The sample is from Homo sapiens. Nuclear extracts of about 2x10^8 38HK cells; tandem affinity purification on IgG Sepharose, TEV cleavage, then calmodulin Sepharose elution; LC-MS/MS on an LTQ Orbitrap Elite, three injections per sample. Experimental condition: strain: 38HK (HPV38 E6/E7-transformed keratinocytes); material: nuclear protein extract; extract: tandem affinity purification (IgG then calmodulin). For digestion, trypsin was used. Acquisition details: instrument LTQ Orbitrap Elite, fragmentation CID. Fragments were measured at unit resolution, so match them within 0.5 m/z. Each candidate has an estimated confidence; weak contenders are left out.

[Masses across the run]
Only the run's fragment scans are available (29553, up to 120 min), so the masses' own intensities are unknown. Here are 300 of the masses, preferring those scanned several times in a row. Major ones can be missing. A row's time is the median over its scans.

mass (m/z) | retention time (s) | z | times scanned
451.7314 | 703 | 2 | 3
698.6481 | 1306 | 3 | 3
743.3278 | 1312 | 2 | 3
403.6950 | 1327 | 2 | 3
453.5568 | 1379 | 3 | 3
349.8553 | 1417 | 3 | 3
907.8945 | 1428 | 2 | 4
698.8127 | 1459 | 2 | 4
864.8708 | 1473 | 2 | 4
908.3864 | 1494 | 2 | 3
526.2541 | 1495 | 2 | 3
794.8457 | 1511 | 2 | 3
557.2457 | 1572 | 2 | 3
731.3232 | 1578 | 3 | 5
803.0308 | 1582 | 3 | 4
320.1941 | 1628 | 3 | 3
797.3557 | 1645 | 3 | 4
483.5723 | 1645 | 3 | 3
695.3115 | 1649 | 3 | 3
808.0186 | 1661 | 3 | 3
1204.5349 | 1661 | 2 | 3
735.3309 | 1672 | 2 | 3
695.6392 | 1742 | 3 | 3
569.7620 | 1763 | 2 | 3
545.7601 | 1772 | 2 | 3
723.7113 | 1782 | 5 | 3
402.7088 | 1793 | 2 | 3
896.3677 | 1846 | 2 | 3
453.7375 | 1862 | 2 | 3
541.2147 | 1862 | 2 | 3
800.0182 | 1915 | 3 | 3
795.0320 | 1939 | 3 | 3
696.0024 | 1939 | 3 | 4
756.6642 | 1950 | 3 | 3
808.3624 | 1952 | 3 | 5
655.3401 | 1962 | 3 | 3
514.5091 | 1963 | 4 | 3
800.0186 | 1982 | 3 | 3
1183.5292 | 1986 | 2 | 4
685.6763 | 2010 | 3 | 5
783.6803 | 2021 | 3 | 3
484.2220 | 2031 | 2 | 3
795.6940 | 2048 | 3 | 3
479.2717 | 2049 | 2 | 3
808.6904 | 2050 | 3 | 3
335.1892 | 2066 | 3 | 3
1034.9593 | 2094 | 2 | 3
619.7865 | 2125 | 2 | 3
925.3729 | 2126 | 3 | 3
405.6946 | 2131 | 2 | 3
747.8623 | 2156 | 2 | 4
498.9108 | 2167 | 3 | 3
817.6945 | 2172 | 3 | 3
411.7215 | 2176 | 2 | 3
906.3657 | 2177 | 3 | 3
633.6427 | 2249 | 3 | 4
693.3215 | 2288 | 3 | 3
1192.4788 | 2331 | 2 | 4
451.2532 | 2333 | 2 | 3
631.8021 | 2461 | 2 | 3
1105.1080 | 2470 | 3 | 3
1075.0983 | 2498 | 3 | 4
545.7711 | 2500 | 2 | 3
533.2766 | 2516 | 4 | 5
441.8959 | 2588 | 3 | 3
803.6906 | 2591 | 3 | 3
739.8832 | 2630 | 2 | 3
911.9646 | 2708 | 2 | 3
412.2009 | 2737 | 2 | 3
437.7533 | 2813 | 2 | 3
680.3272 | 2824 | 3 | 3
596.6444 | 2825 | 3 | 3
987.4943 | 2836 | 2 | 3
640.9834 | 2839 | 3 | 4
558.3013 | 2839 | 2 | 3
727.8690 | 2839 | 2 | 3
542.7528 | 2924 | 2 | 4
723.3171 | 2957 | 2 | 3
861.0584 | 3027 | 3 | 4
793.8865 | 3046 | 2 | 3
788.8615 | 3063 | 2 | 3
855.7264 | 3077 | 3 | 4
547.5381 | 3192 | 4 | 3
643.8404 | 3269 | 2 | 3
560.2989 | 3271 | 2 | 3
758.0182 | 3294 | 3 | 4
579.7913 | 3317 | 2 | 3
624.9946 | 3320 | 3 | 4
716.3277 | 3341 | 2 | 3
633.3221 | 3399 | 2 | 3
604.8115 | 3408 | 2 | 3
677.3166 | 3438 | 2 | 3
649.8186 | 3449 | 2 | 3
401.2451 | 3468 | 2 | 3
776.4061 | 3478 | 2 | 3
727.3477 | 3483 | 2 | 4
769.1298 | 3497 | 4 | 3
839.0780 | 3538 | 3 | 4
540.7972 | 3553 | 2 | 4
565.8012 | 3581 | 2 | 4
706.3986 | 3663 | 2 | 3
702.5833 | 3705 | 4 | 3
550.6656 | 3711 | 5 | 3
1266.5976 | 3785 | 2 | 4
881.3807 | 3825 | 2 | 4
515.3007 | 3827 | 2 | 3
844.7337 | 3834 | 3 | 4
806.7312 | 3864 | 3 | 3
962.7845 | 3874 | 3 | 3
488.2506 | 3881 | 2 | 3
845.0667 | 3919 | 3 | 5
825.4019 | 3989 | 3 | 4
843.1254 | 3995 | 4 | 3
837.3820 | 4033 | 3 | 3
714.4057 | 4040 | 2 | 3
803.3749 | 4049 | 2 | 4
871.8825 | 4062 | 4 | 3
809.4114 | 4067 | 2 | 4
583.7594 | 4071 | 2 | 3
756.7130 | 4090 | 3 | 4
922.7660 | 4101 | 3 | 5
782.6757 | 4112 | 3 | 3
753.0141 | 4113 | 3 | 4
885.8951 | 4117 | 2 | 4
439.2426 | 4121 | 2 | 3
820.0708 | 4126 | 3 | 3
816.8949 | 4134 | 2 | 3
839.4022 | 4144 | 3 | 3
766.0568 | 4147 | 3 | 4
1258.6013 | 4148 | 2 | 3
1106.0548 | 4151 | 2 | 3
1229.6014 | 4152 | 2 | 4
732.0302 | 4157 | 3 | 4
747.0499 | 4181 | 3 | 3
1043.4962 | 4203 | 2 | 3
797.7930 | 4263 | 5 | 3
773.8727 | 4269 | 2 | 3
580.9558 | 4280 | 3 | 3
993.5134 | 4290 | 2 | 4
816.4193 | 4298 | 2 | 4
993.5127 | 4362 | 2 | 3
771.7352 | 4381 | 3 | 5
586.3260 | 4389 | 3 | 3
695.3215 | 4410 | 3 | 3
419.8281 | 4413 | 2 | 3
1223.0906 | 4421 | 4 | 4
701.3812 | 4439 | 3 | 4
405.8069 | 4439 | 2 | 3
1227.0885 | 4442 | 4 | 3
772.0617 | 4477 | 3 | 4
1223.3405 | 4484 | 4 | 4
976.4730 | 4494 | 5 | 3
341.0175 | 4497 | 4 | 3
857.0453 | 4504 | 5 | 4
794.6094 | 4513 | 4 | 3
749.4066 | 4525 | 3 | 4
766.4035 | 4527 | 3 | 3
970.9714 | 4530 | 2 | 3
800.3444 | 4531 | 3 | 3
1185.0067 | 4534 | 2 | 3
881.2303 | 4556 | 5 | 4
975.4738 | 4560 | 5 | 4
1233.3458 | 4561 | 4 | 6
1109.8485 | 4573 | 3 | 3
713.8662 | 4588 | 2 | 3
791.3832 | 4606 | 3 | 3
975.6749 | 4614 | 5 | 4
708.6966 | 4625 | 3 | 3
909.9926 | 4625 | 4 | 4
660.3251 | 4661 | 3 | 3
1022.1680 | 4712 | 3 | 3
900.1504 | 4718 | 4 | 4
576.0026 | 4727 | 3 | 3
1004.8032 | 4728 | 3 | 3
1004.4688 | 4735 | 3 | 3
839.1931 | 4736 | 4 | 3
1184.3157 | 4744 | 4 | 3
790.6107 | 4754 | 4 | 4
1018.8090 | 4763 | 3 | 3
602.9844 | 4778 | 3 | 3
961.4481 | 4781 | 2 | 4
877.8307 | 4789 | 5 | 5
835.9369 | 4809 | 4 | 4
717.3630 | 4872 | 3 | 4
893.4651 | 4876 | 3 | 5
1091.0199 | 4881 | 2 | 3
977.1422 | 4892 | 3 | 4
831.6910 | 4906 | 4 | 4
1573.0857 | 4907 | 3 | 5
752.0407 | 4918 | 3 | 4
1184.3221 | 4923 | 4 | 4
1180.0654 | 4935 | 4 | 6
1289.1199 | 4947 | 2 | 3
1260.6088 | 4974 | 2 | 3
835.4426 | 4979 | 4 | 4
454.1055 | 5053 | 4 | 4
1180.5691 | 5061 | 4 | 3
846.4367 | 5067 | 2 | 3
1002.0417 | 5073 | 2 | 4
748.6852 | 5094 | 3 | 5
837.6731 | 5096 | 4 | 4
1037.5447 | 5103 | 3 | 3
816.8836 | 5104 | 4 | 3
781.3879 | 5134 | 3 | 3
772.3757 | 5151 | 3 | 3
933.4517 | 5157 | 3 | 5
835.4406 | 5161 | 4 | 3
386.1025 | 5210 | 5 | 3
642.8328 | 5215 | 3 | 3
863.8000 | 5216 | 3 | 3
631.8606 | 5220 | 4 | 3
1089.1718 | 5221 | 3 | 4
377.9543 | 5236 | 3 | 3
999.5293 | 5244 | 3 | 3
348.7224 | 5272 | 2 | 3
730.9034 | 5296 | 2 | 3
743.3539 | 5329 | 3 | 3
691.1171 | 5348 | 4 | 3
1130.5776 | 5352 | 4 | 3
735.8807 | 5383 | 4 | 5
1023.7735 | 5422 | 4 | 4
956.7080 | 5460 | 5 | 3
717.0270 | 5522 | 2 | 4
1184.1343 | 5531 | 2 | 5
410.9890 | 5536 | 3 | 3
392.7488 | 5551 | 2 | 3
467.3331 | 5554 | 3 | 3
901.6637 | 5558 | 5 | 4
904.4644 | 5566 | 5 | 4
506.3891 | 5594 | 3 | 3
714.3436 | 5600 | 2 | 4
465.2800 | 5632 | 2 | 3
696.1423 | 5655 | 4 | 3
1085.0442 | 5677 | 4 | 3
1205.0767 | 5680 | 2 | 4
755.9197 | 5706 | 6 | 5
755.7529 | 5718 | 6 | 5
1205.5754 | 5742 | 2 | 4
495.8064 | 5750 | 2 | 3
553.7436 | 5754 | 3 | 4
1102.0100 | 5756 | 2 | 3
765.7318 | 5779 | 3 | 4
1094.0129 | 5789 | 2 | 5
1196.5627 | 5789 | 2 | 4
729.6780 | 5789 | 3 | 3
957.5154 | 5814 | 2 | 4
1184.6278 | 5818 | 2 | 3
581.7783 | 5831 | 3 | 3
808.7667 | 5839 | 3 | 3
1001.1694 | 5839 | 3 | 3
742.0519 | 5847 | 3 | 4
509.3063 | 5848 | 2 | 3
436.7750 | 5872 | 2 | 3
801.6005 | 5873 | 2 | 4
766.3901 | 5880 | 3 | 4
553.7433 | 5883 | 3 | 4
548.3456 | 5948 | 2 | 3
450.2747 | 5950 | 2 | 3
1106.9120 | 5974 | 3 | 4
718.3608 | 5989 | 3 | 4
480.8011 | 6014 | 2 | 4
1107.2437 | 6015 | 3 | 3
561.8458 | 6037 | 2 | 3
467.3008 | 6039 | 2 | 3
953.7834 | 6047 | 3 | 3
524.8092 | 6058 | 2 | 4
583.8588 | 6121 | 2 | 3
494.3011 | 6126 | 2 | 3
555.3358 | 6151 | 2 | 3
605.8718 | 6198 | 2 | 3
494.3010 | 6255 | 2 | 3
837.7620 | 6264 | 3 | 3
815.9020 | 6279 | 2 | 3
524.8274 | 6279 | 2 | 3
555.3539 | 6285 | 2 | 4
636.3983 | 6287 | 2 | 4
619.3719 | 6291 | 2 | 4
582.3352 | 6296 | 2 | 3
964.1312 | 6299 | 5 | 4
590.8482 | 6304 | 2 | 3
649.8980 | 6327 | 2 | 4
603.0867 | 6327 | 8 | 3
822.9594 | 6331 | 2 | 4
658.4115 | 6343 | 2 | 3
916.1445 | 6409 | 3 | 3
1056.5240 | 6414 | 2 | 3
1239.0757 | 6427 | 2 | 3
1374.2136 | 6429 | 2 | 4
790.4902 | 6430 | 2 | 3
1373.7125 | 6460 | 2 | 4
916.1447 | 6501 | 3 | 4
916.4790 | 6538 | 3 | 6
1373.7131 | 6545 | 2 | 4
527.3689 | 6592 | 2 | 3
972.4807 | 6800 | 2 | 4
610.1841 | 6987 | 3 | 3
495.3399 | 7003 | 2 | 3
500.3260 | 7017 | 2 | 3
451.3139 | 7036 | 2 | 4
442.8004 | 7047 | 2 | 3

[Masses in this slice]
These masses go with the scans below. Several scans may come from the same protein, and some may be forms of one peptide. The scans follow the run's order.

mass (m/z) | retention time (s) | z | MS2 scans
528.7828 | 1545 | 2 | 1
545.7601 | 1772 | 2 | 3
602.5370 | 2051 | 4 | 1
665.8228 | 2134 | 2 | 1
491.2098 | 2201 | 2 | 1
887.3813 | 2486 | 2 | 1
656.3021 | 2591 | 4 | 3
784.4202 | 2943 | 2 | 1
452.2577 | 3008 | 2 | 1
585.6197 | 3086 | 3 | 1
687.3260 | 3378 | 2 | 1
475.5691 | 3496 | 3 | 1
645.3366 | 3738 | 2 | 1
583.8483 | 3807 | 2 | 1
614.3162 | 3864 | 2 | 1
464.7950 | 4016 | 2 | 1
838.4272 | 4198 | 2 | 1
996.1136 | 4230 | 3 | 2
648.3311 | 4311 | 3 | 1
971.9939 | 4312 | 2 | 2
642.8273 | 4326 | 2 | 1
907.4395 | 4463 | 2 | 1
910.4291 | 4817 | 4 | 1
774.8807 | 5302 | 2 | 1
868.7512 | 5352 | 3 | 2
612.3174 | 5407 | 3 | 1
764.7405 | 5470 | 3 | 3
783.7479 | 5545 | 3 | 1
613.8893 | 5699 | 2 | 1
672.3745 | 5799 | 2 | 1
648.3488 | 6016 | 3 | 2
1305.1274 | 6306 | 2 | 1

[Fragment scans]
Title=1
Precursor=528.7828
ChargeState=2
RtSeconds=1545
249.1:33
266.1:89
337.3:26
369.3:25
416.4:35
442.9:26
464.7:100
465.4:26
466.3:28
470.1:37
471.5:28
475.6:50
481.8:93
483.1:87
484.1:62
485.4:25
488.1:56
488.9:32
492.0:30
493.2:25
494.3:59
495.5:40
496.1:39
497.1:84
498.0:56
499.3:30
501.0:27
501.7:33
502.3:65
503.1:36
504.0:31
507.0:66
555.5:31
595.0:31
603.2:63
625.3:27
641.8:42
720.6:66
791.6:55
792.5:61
Best hit: (cam)-AHAFAVQQK [weak]; or AH(cam)AFAVQQK [very weak]
The peaks do not settle the modification site.
Source protein: Plectin (PLEC, Q15149), if the peptide is right
Peaks accounted for, assuming the first: 502.3 y(4)+ | 720.6 y(6)+ | 791.6 y(7)+ | 266.1 b(2)+ | 337.3 b(3)+ | 485.4 y(4)-NH3+ | 466.3 b(4)-H2O+

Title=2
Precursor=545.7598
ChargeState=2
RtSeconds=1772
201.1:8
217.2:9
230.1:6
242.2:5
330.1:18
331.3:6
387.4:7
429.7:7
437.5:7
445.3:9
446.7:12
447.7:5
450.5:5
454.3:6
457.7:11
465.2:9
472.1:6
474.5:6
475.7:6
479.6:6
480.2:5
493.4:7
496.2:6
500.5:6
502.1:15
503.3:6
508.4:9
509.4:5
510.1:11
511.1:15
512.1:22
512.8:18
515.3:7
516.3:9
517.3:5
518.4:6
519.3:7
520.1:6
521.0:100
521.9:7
Best hit: unassigned

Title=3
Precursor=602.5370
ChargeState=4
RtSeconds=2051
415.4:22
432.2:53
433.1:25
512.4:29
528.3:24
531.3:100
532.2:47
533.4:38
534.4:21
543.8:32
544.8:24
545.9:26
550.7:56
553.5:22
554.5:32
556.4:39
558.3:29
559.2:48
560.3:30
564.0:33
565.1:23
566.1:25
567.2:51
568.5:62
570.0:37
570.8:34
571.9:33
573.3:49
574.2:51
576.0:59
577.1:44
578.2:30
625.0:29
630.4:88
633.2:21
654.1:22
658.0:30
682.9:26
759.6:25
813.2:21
Best hit: ELYGINLSDGLSEEDFSIYSR [weak]
Source protein: Polyphosphoinositide phosphatase (FIG4, Q92562), if the peptide is right
Peaks accounted for: 759.6 y(13)++ | 558.3 b(5)-H2O+

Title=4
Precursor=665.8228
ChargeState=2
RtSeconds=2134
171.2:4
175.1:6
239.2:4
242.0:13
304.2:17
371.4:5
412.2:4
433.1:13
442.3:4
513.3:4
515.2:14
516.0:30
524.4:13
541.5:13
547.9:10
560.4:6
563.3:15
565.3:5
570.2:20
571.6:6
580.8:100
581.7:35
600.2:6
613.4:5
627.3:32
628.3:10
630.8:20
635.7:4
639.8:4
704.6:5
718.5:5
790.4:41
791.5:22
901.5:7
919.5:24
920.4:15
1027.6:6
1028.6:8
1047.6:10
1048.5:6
Best hit: AVLQEYGHEER [very strong]
Source protein: E3 ubiquitin-protein ligase TRIM32 (TRIM32, Q13049)
Peaks accounted for: 175.1 y(1)+ | 304.2 y(2)+ | 433.1 y(3)+ | 570.2 y(4)+ | 627.3 y(5)+ | 790.4 y(6)+ | 919.5 y(7)+ | 1047.6 y(8)+ | 580.8 y(9)++ | 630.8 y(10)++ | 171.2 b(2)+ | 412.2 b(4)+ | 541.5 b(5)+ | 704.6 b(6)+ | 1027.6 b(9)+ | 901.5 y(7)-H2O+ | 515.2 y(8)-H2O++ | 513.3 a(5)+ | 524.4 b(5)-NH3+ or y(8)++ | 628.3 y(5)+ isotope | 791.5 y(6)+ isotope | 920.4 y(7)+ isotope | 1048.5 y(8)+ isotope

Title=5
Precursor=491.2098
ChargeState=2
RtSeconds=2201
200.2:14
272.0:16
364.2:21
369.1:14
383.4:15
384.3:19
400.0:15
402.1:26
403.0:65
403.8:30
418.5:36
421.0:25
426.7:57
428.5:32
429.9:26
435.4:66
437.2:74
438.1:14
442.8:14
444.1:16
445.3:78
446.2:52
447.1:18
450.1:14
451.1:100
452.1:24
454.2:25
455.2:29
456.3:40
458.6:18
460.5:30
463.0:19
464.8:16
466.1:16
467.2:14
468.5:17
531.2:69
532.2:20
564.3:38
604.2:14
Best hit: EIC(cam)QSC(cam)GK [strong]
Source protein: Collagen alpha-5(VI) chain (COL6A5, A8TX70)
Peaks accounted for: 364.2 y(3)+ | 451.1 y(4)+ | 426.7 y(7)++ | 403.0 b(3)+ | 531.2 b(4)+ | 452.1 y(4)+ isotope | 532.2 b(4)+ isotope

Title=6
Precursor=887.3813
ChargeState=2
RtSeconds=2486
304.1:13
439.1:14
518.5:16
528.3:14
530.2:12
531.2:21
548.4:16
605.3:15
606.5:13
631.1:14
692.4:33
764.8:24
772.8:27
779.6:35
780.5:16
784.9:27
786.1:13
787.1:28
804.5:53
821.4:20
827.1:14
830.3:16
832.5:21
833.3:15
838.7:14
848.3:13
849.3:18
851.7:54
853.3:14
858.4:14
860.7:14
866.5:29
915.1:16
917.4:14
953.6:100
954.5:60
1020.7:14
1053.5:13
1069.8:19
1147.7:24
Best hit: DNC(cam)SASSVSSSSSTLER [very strong]
Source protein: FH1/FH2 domain-containing protein 3 (FHOD3, Q2V2M9)
Peaks accounted for: 304.1 y(2)+ | 518.5 y(4)+ | 605.3 y(5)+ | 692.4 y(6)+ | 779.6 y(7)+ | 866.5 y(8)+ | 953.6 y(9)+ | 830.3 y(16)++ | 548.4 b(5)+ | 821.4 b(8)+ | 530.2 b(5)-H2O+ | 531.2 b(5)-NH3+ | 780.5 y(7)+ isotope | 954.5 y(9)+ isotope

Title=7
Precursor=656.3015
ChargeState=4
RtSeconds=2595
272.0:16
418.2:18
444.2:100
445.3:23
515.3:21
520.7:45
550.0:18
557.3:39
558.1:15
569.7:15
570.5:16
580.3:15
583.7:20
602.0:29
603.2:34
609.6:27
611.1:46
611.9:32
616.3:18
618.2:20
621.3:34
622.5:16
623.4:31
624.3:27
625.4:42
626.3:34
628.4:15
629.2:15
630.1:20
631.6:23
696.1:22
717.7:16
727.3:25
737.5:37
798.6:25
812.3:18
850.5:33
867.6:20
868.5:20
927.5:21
Best hit: IQPEDM(ox)FVC(cam)DINEKDISGPSPSK [very weak]
Peaks accounted for: 418.2 y(4)+ | 515.3 y(5)+ | 444.2 y(9)++ | 630.1 y(12)++ | 868.5 b(14)++

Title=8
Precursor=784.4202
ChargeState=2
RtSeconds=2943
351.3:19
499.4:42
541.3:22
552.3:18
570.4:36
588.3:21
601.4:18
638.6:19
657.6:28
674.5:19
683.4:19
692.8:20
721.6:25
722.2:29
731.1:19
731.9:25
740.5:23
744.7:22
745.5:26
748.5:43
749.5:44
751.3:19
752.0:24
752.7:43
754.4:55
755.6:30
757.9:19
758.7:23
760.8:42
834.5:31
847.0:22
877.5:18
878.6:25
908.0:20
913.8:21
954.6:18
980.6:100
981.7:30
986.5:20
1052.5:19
Best hit: PSTSSQPILSAPGPTK [moderate]
Source protein: E3 ubiquitin-protein ligase HECTD1 (HECTD1, Q9ULT8), if the peptide is right
Peaks accounted for: 499.4 y(5)+ | 570.4 y(6)+ | 657.6 y(7)+ | 980.6 y(10)+ | 692.8 y(14)++ | 588.3 b(6)+ | 552.3 y(6)-H2O+ | 1052.5 b(11)-NH3+ | 981.7 y(10)+ isotope

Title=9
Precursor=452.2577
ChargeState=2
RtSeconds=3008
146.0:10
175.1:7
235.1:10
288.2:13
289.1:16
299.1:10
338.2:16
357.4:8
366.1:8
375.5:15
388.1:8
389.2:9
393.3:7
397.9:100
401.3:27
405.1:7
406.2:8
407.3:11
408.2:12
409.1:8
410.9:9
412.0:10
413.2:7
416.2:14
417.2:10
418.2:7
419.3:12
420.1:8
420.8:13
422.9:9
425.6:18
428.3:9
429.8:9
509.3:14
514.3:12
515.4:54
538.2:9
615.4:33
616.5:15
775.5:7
Best hit: (cam)-AC(cam)TILLR [strong]
Source protein: T-complex protein 1 subunit gamma (CCT3, P49368)
Peaks accounted for: 175.1 y(1)+ | 288.2 y(2)+ | 401.3 y(3)+ | 514.3 y(4)+ | 615.4 y(5)+ | 775.5 y(6)+ | 388.1 y(6)++ | 289.1 b(2)+ | 616.5 y(5)+ isotope

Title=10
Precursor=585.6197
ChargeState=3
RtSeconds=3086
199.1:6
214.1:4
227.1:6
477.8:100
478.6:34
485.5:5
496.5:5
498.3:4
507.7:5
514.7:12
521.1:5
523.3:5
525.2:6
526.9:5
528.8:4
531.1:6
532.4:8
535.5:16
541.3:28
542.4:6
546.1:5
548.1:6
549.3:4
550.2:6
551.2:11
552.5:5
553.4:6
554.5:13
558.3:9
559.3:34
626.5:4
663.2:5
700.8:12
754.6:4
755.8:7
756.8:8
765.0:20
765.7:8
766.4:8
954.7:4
Best hit: NEDGTWPRGPSTPNVK [strong]
Source protein: Isoform 2 of Ubiquitin carboxyl-terminal hydrolase 15 (USP15, Q9Y4E8-2)
Peaks accounted for: 558.3 y(5)+ | 477.8 y(9)++ | 526.9 y(10)++ | 756.8 y(14)++ | 541.3 y(5)-NH3+ | 227.1 b(2)-NH3+ | 542.4 y(5)-NH3+ isotope

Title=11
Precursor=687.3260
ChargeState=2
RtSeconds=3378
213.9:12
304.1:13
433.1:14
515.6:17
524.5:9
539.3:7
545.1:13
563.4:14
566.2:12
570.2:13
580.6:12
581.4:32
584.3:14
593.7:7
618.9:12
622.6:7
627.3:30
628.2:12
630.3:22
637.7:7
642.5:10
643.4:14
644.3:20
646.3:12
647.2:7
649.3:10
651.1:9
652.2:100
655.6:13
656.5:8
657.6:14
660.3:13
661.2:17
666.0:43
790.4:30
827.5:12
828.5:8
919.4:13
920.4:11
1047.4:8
Compared with scan 4, the neutral mass is about 43.01 Da heavier. Recurring here: that scan's y(2)+, y(3)+, y(4)+, y(5)+, y(6)+, y(7)+ and y(8)+. Moved by the same mass: that scan's b(5)+ to 584.3.
Best hit: (carb)-AVLQEYGHEER [moderate]
Source protein: E3 ubiquitin-protein ligase TRIM32 (TRIM32, Q13049), if the peptide is right
Peaks accounted for: 304.1 y(2)+ | 433.1 y(3)+ | 570.2 y(4)+ | 627.3 y(5)+ | 790.4 y(6)+ | 919.4 y(7)+ | 1047.4 y(8)+ | 524.5 y(8)++ | 630.3 y(10)++ | 584.3 b(5)+ | 566.2 b(5)-H2O+ | 628.2 y(5)+ isotope

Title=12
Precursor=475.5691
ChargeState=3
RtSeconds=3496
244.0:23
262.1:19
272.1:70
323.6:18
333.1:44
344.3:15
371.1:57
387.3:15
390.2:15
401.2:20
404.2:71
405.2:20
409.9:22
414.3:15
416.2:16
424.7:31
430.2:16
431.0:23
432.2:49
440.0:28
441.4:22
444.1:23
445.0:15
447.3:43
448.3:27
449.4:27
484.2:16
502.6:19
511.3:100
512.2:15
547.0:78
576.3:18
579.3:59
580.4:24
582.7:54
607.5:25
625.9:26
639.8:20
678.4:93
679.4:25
Best hit: (cam)-VFTSWTGGGAAASR [weak]
Source protein: Protease 1 (P15636, Achromobacter lyticus), a common contaminant, if the peptide is right
Peaks accounted for: 262.1 y(2)+ | 333.1 y(3)+ | 404.2 y(4)+ | 323.6 y(8)++ | 678.4 b(5)+ | 447.3 b(8)++ | 547.0 b(11)++ | 582.7 b(12)++ | 625.9 b(13)++ or y(13)-H2O++ | 679.4 b(5)+ isotope

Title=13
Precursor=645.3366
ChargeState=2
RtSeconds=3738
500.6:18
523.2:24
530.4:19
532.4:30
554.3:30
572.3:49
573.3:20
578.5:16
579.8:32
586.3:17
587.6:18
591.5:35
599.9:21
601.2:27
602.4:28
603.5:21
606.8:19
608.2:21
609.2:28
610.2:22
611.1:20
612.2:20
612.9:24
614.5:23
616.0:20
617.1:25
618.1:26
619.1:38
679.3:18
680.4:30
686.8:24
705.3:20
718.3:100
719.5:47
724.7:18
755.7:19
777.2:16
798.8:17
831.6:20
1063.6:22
Best hit: ILTMIPTDEEK [strong]
Source protein: FH1/FH2 domain-containing protein 3 (FHOD3, Q2V2M9)
Peaks accounted for: 718.3 y(6)+ | 831.6 y(7)+ | 1063.6 y(9)+ | 532.4 y(9)++ | 572.3 b(5)+ | 554.3 b(5)-H2O+ | 573.3 b(5)+ isotope | 719.5 y(6)+ isotope

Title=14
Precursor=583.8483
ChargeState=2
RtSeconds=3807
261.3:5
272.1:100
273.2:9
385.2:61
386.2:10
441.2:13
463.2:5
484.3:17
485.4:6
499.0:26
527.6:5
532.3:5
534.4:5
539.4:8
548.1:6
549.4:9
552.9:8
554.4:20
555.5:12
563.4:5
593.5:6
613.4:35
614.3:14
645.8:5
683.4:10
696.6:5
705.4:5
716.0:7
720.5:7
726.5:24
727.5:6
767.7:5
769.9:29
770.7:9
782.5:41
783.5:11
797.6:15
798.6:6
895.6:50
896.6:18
Best hit: AVAQALEVIPR [very strong]
Source protein: T-complex protein 1 subunit gamma (CCT3, P49368)
Peaks accounted for: 272.1 y(2)+ | 385.2 y(3)+ | 484.3 y(4)+ | 613.4 y(5)+ | 726.5 y(6)+ | 797.6 y(7)+ | 499.0 y(9)++ | 441.2 b(5)+ | 554.4 b(6)+ | 683.4 b(7)+ | 782.5 b(8)+ | 895.6 b(9)+ | 539.4 y(10)-H2O++ | 386.2 y(3)+ isotope | 485.4 y(4)+ isotope | 614.3 y(5)+ isotope | 727.5 y(6)+ isotope | 783.5 b(8)+ isotope | 798.6 y(7)+ isotope | 896.6 b(9)+ isotope

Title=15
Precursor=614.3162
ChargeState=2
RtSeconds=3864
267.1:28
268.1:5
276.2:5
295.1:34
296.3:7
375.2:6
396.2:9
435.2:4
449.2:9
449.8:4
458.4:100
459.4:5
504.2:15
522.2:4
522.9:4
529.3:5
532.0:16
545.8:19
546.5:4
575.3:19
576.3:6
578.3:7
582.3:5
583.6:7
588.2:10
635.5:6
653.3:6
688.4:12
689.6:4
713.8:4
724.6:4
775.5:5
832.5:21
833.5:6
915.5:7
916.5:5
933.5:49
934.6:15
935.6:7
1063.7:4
Best hit: FFTGSLAEVEK [very strong]
Source protein: E3 ubiquitin-protein ligase TRIM32 (TRIM32, Q13049)
Peaks accounted for: 276.2 y(2)+ | 375.2 y(3)+ | 504.2 y(4)+ | 575.3 y(5)+ | 688.4 y(6)+ | 775.5 y(7)+ | 832.5 y(8)+ | 933.5 y(9)+ | 295.1 b(2)+ | 396.2 b(3)+ | 653.3 b(6)+ | 915.5 y(9)-H2O+ | 458.4 y(9)-H2O++ | 532.0 y(10)-H2O++ | 435.2 b(4)-H2O+ | 522.2 b(5)-H2O+ | 267.1 a(2)+ | 576.3 y(5)+ isotope | 689.6 y(6)+ isotope | 833.5 y(8)+ isotope | 934.6 y(9)+ isotope

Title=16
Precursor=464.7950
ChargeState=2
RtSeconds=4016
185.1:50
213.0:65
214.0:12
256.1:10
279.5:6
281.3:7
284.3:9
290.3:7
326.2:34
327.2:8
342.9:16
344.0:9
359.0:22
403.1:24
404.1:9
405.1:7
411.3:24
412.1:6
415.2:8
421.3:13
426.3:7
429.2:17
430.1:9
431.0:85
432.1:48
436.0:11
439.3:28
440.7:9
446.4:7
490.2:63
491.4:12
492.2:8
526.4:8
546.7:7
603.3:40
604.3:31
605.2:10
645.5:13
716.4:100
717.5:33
Best hit: VIILSLDR [very strong]
Source protein: Eukaryotic translation initiation factor 4 gamma 2 (EIF4G2, P78344)
Peaks accounted for: 290.3 y(2)+ | 403.1 y(3)+ | 490.2 y(4)+ | 603.3 y(5)+ | 716.4 y(6)+ | 415.2 y(7)++ | 213.0 b(2)+ | 326.2 b(3)+ | 439.3 b(4)+ | 526.4 b(5)+ | 421.3 b(4)-H2O+ | 185.1 a(2)+ | 411.3 a(4)+ | 404.1 y(3)+ isotope | 491.4 y(4)+ isotope | 717.5 y(6)+ isotope

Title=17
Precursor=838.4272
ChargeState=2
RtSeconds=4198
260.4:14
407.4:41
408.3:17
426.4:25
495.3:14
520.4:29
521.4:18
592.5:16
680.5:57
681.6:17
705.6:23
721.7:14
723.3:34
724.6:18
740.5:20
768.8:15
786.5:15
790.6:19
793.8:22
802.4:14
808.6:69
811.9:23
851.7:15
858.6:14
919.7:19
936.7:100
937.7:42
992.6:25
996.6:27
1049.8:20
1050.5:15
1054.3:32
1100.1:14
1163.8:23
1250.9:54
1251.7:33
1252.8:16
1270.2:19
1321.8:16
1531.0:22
Best hit: GPEAASNIQQC(cam)LFLK [very strong]
Source protein: E3 ubiquitin-protein ligase TRIM32 (TRIM32, Q13049)
Peaks accounted for: 260.4 y(2)+ | 407.4 y(3)+ | 520.4 y(4)+ | 680.5 y(5)+ | 808.6 y(6)+ | 936.7 y(7)+ | 1049.8 y(8)+ | 1163.8 y(9)+ | 1250.9 y(10)+ | 1321.8 y(11)+ | 426.4 b(5)+ | 740.5 b(8)+ | 996.6 b(10)+ | 790.6 y(6)-H2O+ | 495.3 b(6)-H2O+ | 1251.7 b(12)-H2O+ | 681.6 y(5)+ isotope | 937.7 y(7)+ isotope

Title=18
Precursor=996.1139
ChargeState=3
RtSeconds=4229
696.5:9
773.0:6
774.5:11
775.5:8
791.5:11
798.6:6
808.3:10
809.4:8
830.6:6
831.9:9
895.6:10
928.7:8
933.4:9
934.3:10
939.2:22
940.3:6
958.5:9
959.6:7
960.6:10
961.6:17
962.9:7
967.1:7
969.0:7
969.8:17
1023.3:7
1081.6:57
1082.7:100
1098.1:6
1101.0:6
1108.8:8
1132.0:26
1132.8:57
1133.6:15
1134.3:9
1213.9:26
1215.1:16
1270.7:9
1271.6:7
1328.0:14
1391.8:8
Best hit: ATC(cam)NNYTPQFQ(deam)LRPSYSSC(cam)FPQYR [weak]; or ATC(cam)NNYTPQFQLRPSYSSC(cam)FPQ(deam)YR [very weak]
The peaks do not settle the modification site.
Source protein: Keratinocyte proline-rich protein (KPRP, Q5T749) (or a close relative)
Peaks accounted for, assuming the first: 1391.8 y(11)+ | 696.5 y(11)++ | 774.5 y(12)++ | 895.6 y(14)++ | 969.0 y(15)++ | 1081.6 y(17)++ | 1132.0 y(18)++ | 1213.9 y(19)++ | 1270.7 y(20)++ | 1328.0 y(21)++ | 798.6 b(13)++ | 808.3 b(7)-NH3+

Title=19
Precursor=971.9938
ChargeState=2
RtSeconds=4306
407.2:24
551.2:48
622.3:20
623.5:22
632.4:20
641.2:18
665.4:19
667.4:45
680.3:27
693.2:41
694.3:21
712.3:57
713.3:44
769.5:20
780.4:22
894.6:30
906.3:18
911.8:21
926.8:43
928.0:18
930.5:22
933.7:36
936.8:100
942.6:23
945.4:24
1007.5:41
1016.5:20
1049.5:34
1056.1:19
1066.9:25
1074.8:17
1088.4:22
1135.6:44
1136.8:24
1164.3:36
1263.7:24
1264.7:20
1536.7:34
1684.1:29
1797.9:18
Against scan 17, this peptide measures about 267.13 Da heavier. Recurring here: scan 17's y(3)+, y(5)+, y(7)+ and y(8)+. Shifted by that mass: scan 17's b(5)+ to 693.2 (b(7)+ here), b(8)+ to 1007.5 (b(10)+ here), b(10)+ to 1263.7 (b(12)+ here).
Best hit: (pyro)-QRGPEAASNIQQC(cam)LFLK [very strong]
Source protein: E3 ubiquitin-protein ligase TRIM32 (TRIM32, Q13049)
Peaks accounted for: 407.2 y(3)+ | 680.3 y(5)+ | 936.8 y(7)+ | 1049.5 y(8)+ | 551.2 b(5)+ | 622.3 b(6)+ | 693.2 b(7)+ | 780.4 b(8)+ | 894.6 b(9)+ | 1007.5 b(10)+ | 1135.6 b(11)+ | 1263.7 b(12)+ | 632.4 b(12)++ | 712.3 b(13)++ | 1536.7 b(14)+ | 665.4 a(7)+ | 694.3 b(7)+ isotope | 1136.8 b(11)+ isotope | 1264.7 b(12)+ isotope

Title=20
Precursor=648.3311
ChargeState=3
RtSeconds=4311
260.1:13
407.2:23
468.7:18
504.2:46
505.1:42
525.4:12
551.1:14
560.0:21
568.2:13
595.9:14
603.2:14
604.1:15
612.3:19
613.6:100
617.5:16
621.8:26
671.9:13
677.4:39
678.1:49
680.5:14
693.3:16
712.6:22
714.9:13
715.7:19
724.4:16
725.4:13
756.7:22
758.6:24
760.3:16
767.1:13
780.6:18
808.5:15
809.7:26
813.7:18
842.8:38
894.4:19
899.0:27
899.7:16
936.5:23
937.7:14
Same neutral mass as scan 19, in a different charge state and at about the same time. The peaks in common include scan 19's b(5)+, b(7)+, b(9)+, b(13)++, y(3)+, y(5)+ and y(7)+.
Best hit: (pyro)-QRGPEAASNIQQC(cam)LFLK [very strong]
Source protein: E3 ubiquitin-protein ligase TRIM32 (TRIM32, Q13049)
Peaks accounted for: 260.1 y(2)+ | 407.2 y(3)+ | 680.5 y(5)+ | 808.5 y(6)+ | 936.5 y(7)+ | 468.7 y(7)++ | 525.4 y(8)++ | 551.1 b(5)+ | 693.3 b(7)+ | 894.4 b(9)+ | 504.2 b(10)++ | 568.2 b(11)++ | 712.6 b(13)++ | 842.8 b(15)++ | 899.0 b(16)++

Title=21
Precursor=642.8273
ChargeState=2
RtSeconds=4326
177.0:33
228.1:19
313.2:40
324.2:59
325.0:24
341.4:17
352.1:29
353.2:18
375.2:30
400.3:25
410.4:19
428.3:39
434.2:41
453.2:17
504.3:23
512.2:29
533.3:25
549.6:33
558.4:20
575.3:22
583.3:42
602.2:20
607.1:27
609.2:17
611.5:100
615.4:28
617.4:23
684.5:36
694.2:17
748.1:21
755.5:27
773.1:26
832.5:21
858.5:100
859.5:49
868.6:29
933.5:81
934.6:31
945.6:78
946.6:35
Compared with scan 15, this peptide measures about 57.02 Da heavier. Recurring here: scan 15's y(3)+, y(4)+, y(5)+, y(8)+ and y(9)+. Shifted by that mass: scan 15's b(2)+ to 352.1, b(3)+ to 453.2.
Best hit: (cam)-FFTGSLAEVEK [weak]
Source protein: E3 ubiquitin-protein ligase TRIM32 (TRIM32, Q13049), if the peptide is right
Peaks accounted for: 375.2 y(3)+ | 504.3 y(4)+ | 575.3 y(5)+ | 832.5 y(8)+ | 933.5 y(9)+ | 352.1 b(2)+ | 453.2 b(3)+ | 177.0 a(1)+ | 324.2 a(2)+ | 934.6 y(9)+ isotope

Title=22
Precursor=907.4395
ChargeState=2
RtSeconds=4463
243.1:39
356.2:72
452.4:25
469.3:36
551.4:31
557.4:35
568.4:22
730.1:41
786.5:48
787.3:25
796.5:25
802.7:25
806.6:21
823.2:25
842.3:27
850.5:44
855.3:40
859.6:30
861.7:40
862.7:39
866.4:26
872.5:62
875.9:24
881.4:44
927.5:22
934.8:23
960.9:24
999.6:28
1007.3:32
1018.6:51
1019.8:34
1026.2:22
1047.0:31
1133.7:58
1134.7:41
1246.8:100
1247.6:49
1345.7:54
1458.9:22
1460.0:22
Best hit: (cam)-GQLLVLDC(cam)WDHC(cam)IK [moderate]
Source protein: E3 ubiquitin-protein ligase TRIM32 (TRIM32, Q13049), if the peptide is right
Peaks accounted for: 557.4 y(4)+ | 1018.6 y(7)+ | 1133.7 y(8)+ | 1246.8 y(9)+ | 1345.7 y(10)+ | 1458.9 y(11)+ | 730.1 y(11)++ | 786.5 y(12)++ | 850.5 y(13)++ | 243.1 b(2)+ | 356.2 b(3)+ | 469.3 b(4)+ | 568.4 b(5)+ | 796.5 b(7)+ | 452.4 b(4)-NH3+ | 551.4 b(5)-NH3+ | 1019.8 y(7)+ isotope | 1134.7 y(8)+ isotope | 1247.6 y(9)+ isotope | 1460.0 y(11)+ isotope

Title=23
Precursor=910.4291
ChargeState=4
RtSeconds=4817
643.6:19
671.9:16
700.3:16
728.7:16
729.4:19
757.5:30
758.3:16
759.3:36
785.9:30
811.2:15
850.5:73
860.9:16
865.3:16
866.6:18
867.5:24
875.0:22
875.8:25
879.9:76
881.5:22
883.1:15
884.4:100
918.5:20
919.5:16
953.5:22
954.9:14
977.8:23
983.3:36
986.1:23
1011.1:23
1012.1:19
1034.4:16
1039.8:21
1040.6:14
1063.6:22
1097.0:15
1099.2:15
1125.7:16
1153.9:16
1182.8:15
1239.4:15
Best hit: unknown

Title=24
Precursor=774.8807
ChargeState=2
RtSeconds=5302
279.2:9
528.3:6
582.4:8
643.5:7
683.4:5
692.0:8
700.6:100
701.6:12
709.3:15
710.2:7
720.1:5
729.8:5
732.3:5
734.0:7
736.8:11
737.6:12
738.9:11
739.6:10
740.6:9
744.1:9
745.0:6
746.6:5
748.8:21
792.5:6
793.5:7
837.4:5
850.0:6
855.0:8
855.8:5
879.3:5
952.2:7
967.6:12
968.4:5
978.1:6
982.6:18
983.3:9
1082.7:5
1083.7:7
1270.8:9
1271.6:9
Best hit: ALSQQDGGPLDSTFI [very strong]
Source protein: Suppressor APC domain-containing protein 2 (SAPCD2, Q86UD0)
Peaks accounted for: 279.2 y(2)+ | 582.4 y(5)+ | 792.5 y(7)+ | 528.3 b(5)+ | 643.5 b(6)+ | 700.6 b(7)+ | 967.6 b(10)+ | 1082.7 b(11)+ | 1270.8 b(13)+ | 683.4 b(7)-NH3+ | 837.4 b(9)-NH3+ | 701.6 b(7)+ isotope | 1271.6 b(13)+ isotope

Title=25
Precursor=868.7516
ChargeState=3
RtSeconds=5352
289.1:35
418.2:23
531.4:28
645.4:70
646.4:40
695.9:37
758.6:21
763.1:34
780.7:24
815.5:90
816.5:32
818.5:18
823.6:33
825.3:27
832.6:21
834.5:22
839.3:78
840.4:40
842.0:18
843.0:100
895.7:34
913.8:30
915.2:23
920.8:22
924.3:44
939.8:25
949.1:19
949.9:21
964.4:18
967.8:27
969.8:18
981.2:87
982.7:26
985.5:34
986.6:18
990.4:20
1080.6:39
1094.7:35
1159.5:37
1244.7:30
Best hit: FVTC(cam)DAEGTVYFTQGLGLNLENR [strong]
Source protein: E3 ubiquitin-protein ligase TRIM32 (TRIM32, Q13049)
Peaks accounted for: 289.1 y(2)+ | 418.2 y(3)+ | 531.4 y(4)+ | 645.4 y(5)+ | 758.6 y(6)+ | 815.5 y(7)+ | 985.5 y(9)+ | 763.1 y(13)++ | 823.6 b(7)+ | 1080.6 b(10)+ | 695.9 b(12)++ | 839.3 b(15)++ | 895.7 b(16)++ | 924.3 b(17)++ | 982.7 y(18)-H2O++ | 915.2 b(17)-H2O++ | 816.5 y(7)+ isotope | 986.6 y(9)+ isotope

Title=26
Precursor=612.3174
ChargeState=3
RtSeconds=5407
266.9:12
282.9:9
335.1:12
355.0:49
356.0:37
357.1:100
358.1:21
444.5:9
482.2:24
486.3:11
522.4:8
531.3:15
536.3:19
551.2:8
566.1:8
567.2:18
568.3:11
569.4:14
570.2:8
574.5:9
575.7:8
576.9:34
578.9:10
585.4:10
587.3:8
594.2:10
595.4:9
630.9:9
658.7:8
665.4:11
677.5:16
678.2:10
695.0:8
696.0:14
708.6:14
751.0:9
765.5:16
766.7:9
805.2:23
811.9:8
Best hit: IIDTAGLSEAVGLLM(ox)C(cam)R [strong]
Source protein: E3 ubiquitin-protein ligase TRIM32 (TRIM32, Q13049)
Peaks accounted for: 335.1 y(2)+ | 482.2 y(3)+ | 708.6 y(5)+ | 355.0 y(5)++ | 765.5 y(6)+ | 805.2 y(15)++ | 677.5 b(14)++ | 751.0 b(15)++ | 486.3 b(10)++ or a(5)+

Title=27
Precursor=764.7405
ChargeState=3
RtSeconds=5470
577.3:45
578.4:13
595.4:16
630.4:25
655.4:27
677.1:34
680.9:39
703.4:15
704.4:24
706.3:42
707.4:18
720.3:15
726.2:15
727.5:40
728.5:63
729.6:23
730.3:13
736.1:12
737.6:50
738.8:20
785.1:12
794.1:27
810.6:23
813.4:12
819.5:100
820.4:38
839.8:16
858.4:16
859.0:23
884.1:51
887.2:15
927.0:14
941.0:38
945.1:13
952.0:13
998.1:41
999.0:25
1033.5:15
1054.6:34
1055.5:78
Best hit: LALDLEIATYRTLLEGEESR [very strong]
Source protein: Keratin, type II cytoskeletal 1 (KRT1, P04264) (or a close relative)
Peaks accounted for: 577.3 y(5)+ | 706.3 y(6)+ | 1033.5 y(9)+ | 595.4 y(10)++ | 677.1 y(11)++ | 727.5 y(12)++ | 884.1 y(15)++ | 941.0 y(16)++ | 998.1 y(17)++ | 1054.6 y(18)++ | 655.4 b(6)+ | 630.4 b(11)++ | 680.9 b(12)++ | 737.6 b(13)++ | 794.1 b(14)++ | 858.4 b(15)++ | 887.2 b(16)++ | 952.0 b(17)++ | 785.1 b(14)-H2O++ | 819.5 y(14)++ or y(7)+ | 578.4 y(5)+ isotope | 707.4 y(6)+ isotope

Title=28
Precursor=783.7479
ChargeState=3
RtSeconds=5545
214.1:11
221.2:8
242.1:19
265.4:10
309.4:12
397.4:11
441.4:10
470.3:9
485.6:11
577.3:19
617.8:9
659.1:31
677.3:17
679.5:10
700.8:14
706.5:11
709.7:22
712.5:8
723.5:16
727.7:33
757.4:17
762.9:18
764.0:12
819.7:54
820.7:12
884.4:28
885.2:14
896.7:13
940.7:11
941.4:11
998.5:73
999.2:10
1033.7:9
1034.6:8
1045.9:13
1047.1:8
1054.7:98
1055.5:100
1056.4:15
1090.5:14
Compared with scan 27, this peptide measures about 57.02 Da heavier. Shared peaks include that scan's y(6)+, y(9)+, y(11)++, y(12)++, y(15)++, y(16)++, y(17)++ and y(18)++. Shifted by that mass, divided by the ion's charge: that scan's b(6)+ to 712.5, b(11)++ to 659.1, b(12)++ to 709.7.
Best hit: (cam)-LALDLEIATYRTLLEGEESR [strong]
Source protein: Keratin, type II cytoskeletal 1 (KRT1, P04264) (or a close relative)
Peaks accounted for: 577.3 y(5)+ | 706.5 y(6)+ | 1033.7 y(9)+ | 677.3 y(11)++ | 727.7 y(12)++ | 485.6 y(12)+++ | 762.9 y(13)++ | 884.4 y(15)++ | 940.7 y(16)++ | 998.5 y(17)++ | 1054.7 y(18)++ | 1090.5 y(19)++ | 470.3 b(4)+ | 712.5 b(6)+ | 896.7 b(8)+ | 659.1 b(11)++ | 709.7 b(12)++ | 1045.9 y(18)-H2O++ | 700.8 b(12)-H2O++ | 819.7 y(7)+ or y(14)++

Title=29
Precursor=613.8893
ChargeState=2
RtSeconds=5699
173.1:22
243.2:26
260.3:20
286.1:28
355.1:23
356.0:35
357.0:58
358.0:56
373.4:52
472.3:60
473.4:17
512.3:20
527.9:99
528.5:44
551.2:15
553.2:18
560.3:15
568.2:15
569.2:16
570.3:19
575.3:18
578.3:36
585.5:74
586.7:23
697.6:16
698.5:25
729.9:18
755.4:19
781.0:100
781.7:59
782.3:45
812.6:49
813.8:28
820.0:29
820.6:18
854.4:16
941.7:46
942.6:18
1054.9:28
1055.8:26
Best hit: TALENLIVLLK [very strong]
Source protein: E3 ubiquitin-protein ligase HECTD1 (HECTD1, Q9ULT8)
Peaks accounted for: 260.3 y(2)+ | 373.4 y(3)+ | 472.3 y(4)+ | 585.5 y(5)+ | 698.5 y(6)+ | 812.6 y(7)+ | 941.7 y(8)+ | 527.9 y(9)++ | 173.1 b(2)+ | 286.1 b(3)+ | 755.4 b(7)+ | 854.4 b(8)+ | 243.2 y(2)-NH3+ | 512.3 b(5)-NH3+ | 473.4 y(4)+ isotope | 813.8 y(7)+ isotope | 942.6 y(8)+ isotope

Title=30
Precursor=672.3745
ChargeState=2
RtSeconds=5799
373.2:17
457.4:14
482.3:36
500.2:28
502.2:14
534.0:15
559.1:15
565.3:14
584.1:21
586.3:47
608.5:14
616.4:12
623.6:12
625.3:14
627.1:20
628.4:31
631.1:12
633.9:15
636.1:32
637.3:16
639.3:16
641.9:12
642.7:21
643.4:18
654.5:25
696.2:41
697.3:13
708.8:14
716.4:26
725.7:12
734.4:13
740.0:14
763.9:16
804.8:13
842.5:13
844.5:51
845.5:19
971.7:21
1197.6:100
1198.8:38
Best hit: (carb)-ELTLQDVELLK [strong]
Source protein: E3 ubiquitin-protein ligase TRIM32 (TRIM32, Q13049)
Peaks accounted for: 373.2 y(3)+ | 502.2 y(4)+ | 716.4 y(6)+ | 844.5 y(7)+ | 586.3 y(10)++ | 500.2 b(4)+ | 628.4 b(5)+ | 842.5 b(7)+ | 1197.6 b(10)+ | 482.3 b(4)-H2O+ | 845.5 y(7)+ isotope | 1198.8 b(10)+ isotope

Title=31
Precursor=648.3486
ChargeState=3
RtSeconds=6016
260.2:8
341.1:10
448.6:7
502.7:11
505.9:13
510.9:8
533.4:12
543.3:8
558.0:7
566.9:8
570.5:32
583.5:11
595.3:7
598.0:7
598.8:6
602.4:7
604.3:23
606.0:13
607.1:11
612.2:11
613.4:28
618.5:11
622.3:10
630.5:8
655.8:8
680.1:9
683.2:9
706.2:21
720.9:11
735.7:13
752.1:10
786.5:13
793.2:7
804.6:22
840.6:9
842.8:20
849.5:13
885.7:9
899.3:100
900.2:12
Best hit: DLVHEFVVAEGLTC(cam)LIK [very strong]
Source protein: FH1/FH2 domain-containing protein 3 (FHOD3, Q2V2M9)
Peaks accounted for: 260.2 y(2)+ | 533.4 y(4)+ | 804.6 y(7)+ | 840.6 b(7)+ | 505.9 b(9)++ | 570.5 b(10)++ | 655.8 b(12)++ | 706.2 b(13)++ | 842.8 b(15)++ | 899.3 b(16)++

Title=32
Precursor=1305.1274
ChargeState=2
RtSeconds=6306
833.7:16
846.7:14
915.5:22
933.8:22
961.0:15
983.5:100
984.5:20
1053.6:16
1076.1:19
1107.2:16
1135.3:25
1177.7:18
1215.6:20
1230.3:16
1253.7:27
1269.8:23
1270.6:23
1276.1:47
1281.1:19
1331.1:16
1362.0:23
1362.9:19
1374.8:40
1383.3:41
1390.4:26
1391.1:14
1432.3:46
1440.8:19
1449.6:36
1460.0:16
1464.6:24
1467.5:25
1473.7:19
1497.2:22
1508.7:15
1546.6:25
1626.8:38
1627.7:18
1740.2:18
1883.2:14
Best hit: (pyro)-QADVALLEETADEEEPELTASLPR [weak]
Source protein: E3 ubiquitin-protein ligase TRIM32 (TRIM32, Q13049), if the peptide is right
Peaks accounted for: 983.5 y(9)+ | 1107.2 y(20)++ | 1053.6 b(10)+ | 1626.8 b(15)+ | 984.5 y(9)+ isotope | 1627.7 b(15)+ isotope

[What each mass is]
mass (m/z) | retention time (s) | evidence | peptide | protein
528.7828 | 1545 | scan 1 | (cam)-AHAFAVQQK (only a guess) | PLEC, if the peptide is right
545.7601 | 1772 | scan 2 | no label | -
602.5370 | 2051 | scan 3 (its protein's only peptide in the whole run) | ELYGINLSDGLSEEDFSIYSR (uncertain) | FIG4, if the peptide is right (rests on one peptide)
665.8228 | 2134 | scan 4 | AVLQEYGHEER | TRIM32
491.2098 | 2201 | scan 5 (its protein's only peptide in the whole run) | EIC(cam)QSC(cam)GK | COL6A5 (rests on one peptide)
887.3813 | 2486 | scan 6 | DNC(cam)SASSVSSSSSTLER | FHOD3
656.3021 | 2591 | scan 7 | IQPEDM(ox)FVC(cam)DINEKDISGPSPSK (only a guess) | -
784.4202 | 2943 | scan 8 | PSTSSQPILSAPGPTK (uncertain) | HECTD1, if the peptide is right
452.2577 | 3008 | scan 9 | (cam)-AC(cam)TILLR | CCT3
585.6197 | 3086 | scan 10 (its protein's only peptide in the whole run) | NEDGTWPRGPSTPNVK | USP15 (rests on one peptide)
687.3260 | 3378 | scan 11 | (carb)-AVLQEYGHEER (uncertain) | TRIM32, if the peptide is right
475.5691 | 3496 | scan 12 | (cam)-VFTSWTGGGAAASR (only a guess) | Protease 1 (P15636) of Achromobacter lyticus, a contaminant, if the peptide is right
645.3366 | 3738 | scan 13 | ILTMIPTDEEK | FHOD3
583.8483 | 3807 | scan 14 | AVAQALEVIPR | CCT3
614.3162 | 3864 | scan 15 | FFTGSLAEVEK | TRIM32
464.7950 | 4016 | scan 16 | VIILSLDR | EIF4G2
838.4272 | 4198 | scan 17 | GPEAASNIQQC(cam)LFLK | TRIM32
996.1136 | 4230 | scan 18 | ATC(cam)NNYTPQFQ(deam)LRPSYSSC(cam)FPQYR (site uncertain) | KPRP (or a close relative)
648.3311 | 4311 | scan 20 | (pyro)-QRGPEAASNIQQC(cam)LFLK | TRIM32
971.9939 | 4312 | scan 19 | (pyro)-QRGPEAASNIQQC(cam)LFLK | TRIM32
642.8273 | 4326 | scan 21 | (cam)-FFTGSLAEVEK (uncertain) | TRIM32, if the peptide is right
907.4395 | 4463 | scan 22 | (cam)-GQLLVLDC(cam)WDHC(cam)IK (uncertain) | TRIM32, if the peptide is right
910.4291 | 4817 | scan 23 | no label | -
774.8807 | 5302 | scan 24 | ALSQQDGGPLDSTFI | SAPCD2
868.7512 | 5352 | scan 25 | FVTC(cam)DAEGTVYFTQGLGLNLENR | TRIM32
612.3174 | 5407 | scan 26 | IIDTAGLSEAVGLLM(ox)C(cam)R | TRIM32
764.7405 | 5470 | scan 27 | LALDLEIATYRTLLEGEESR | KRT1 (or a close relative)
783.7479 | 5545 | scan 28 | (cam)-LALDLEIATYRTLLEGEESR | KRT1 (or a close relative)
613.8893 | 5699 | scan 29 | TALENLIVLLK | HECTD1
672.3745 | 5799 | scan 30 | (carb)-ELTLQDVELLK | TRIM32
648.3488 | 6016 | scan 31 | DLVHEFVVAEGLTC(cam)LIK | FHOD3
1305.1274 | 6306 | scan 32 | (pyro)-QADVALLEETADEEEPELTASLPR (uncertain) | TRIM32, if the peptide is right

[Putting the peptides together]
- Scans 4, 15, 17, 19, 20, 25, 26 and 30: 7 peptides of E3 ubiquitin-protein ligase TRIM32 (TRIM32, Q13049). These scans cover residues 85-101, 183-193, 205-215, 272-282, 343-359 and 518-540 of its 653 residues. Scans 11, 21, 22 and 32 may belong here too.
- Scans 6, 13 and 31: 3 peptides of FH1/FH2 domain-containing protein 3 (FHOD3, Q2V2M9). These scans cover residues 139-155, 623-639 and 1002-1012 of its 1422 residues.
- Scans 9 and 14: 2 peptides of T-complex protein 1 subunit gamma (CCT3, P49368). These scans cover residues 371-377 and 439-449 of its 545 residues.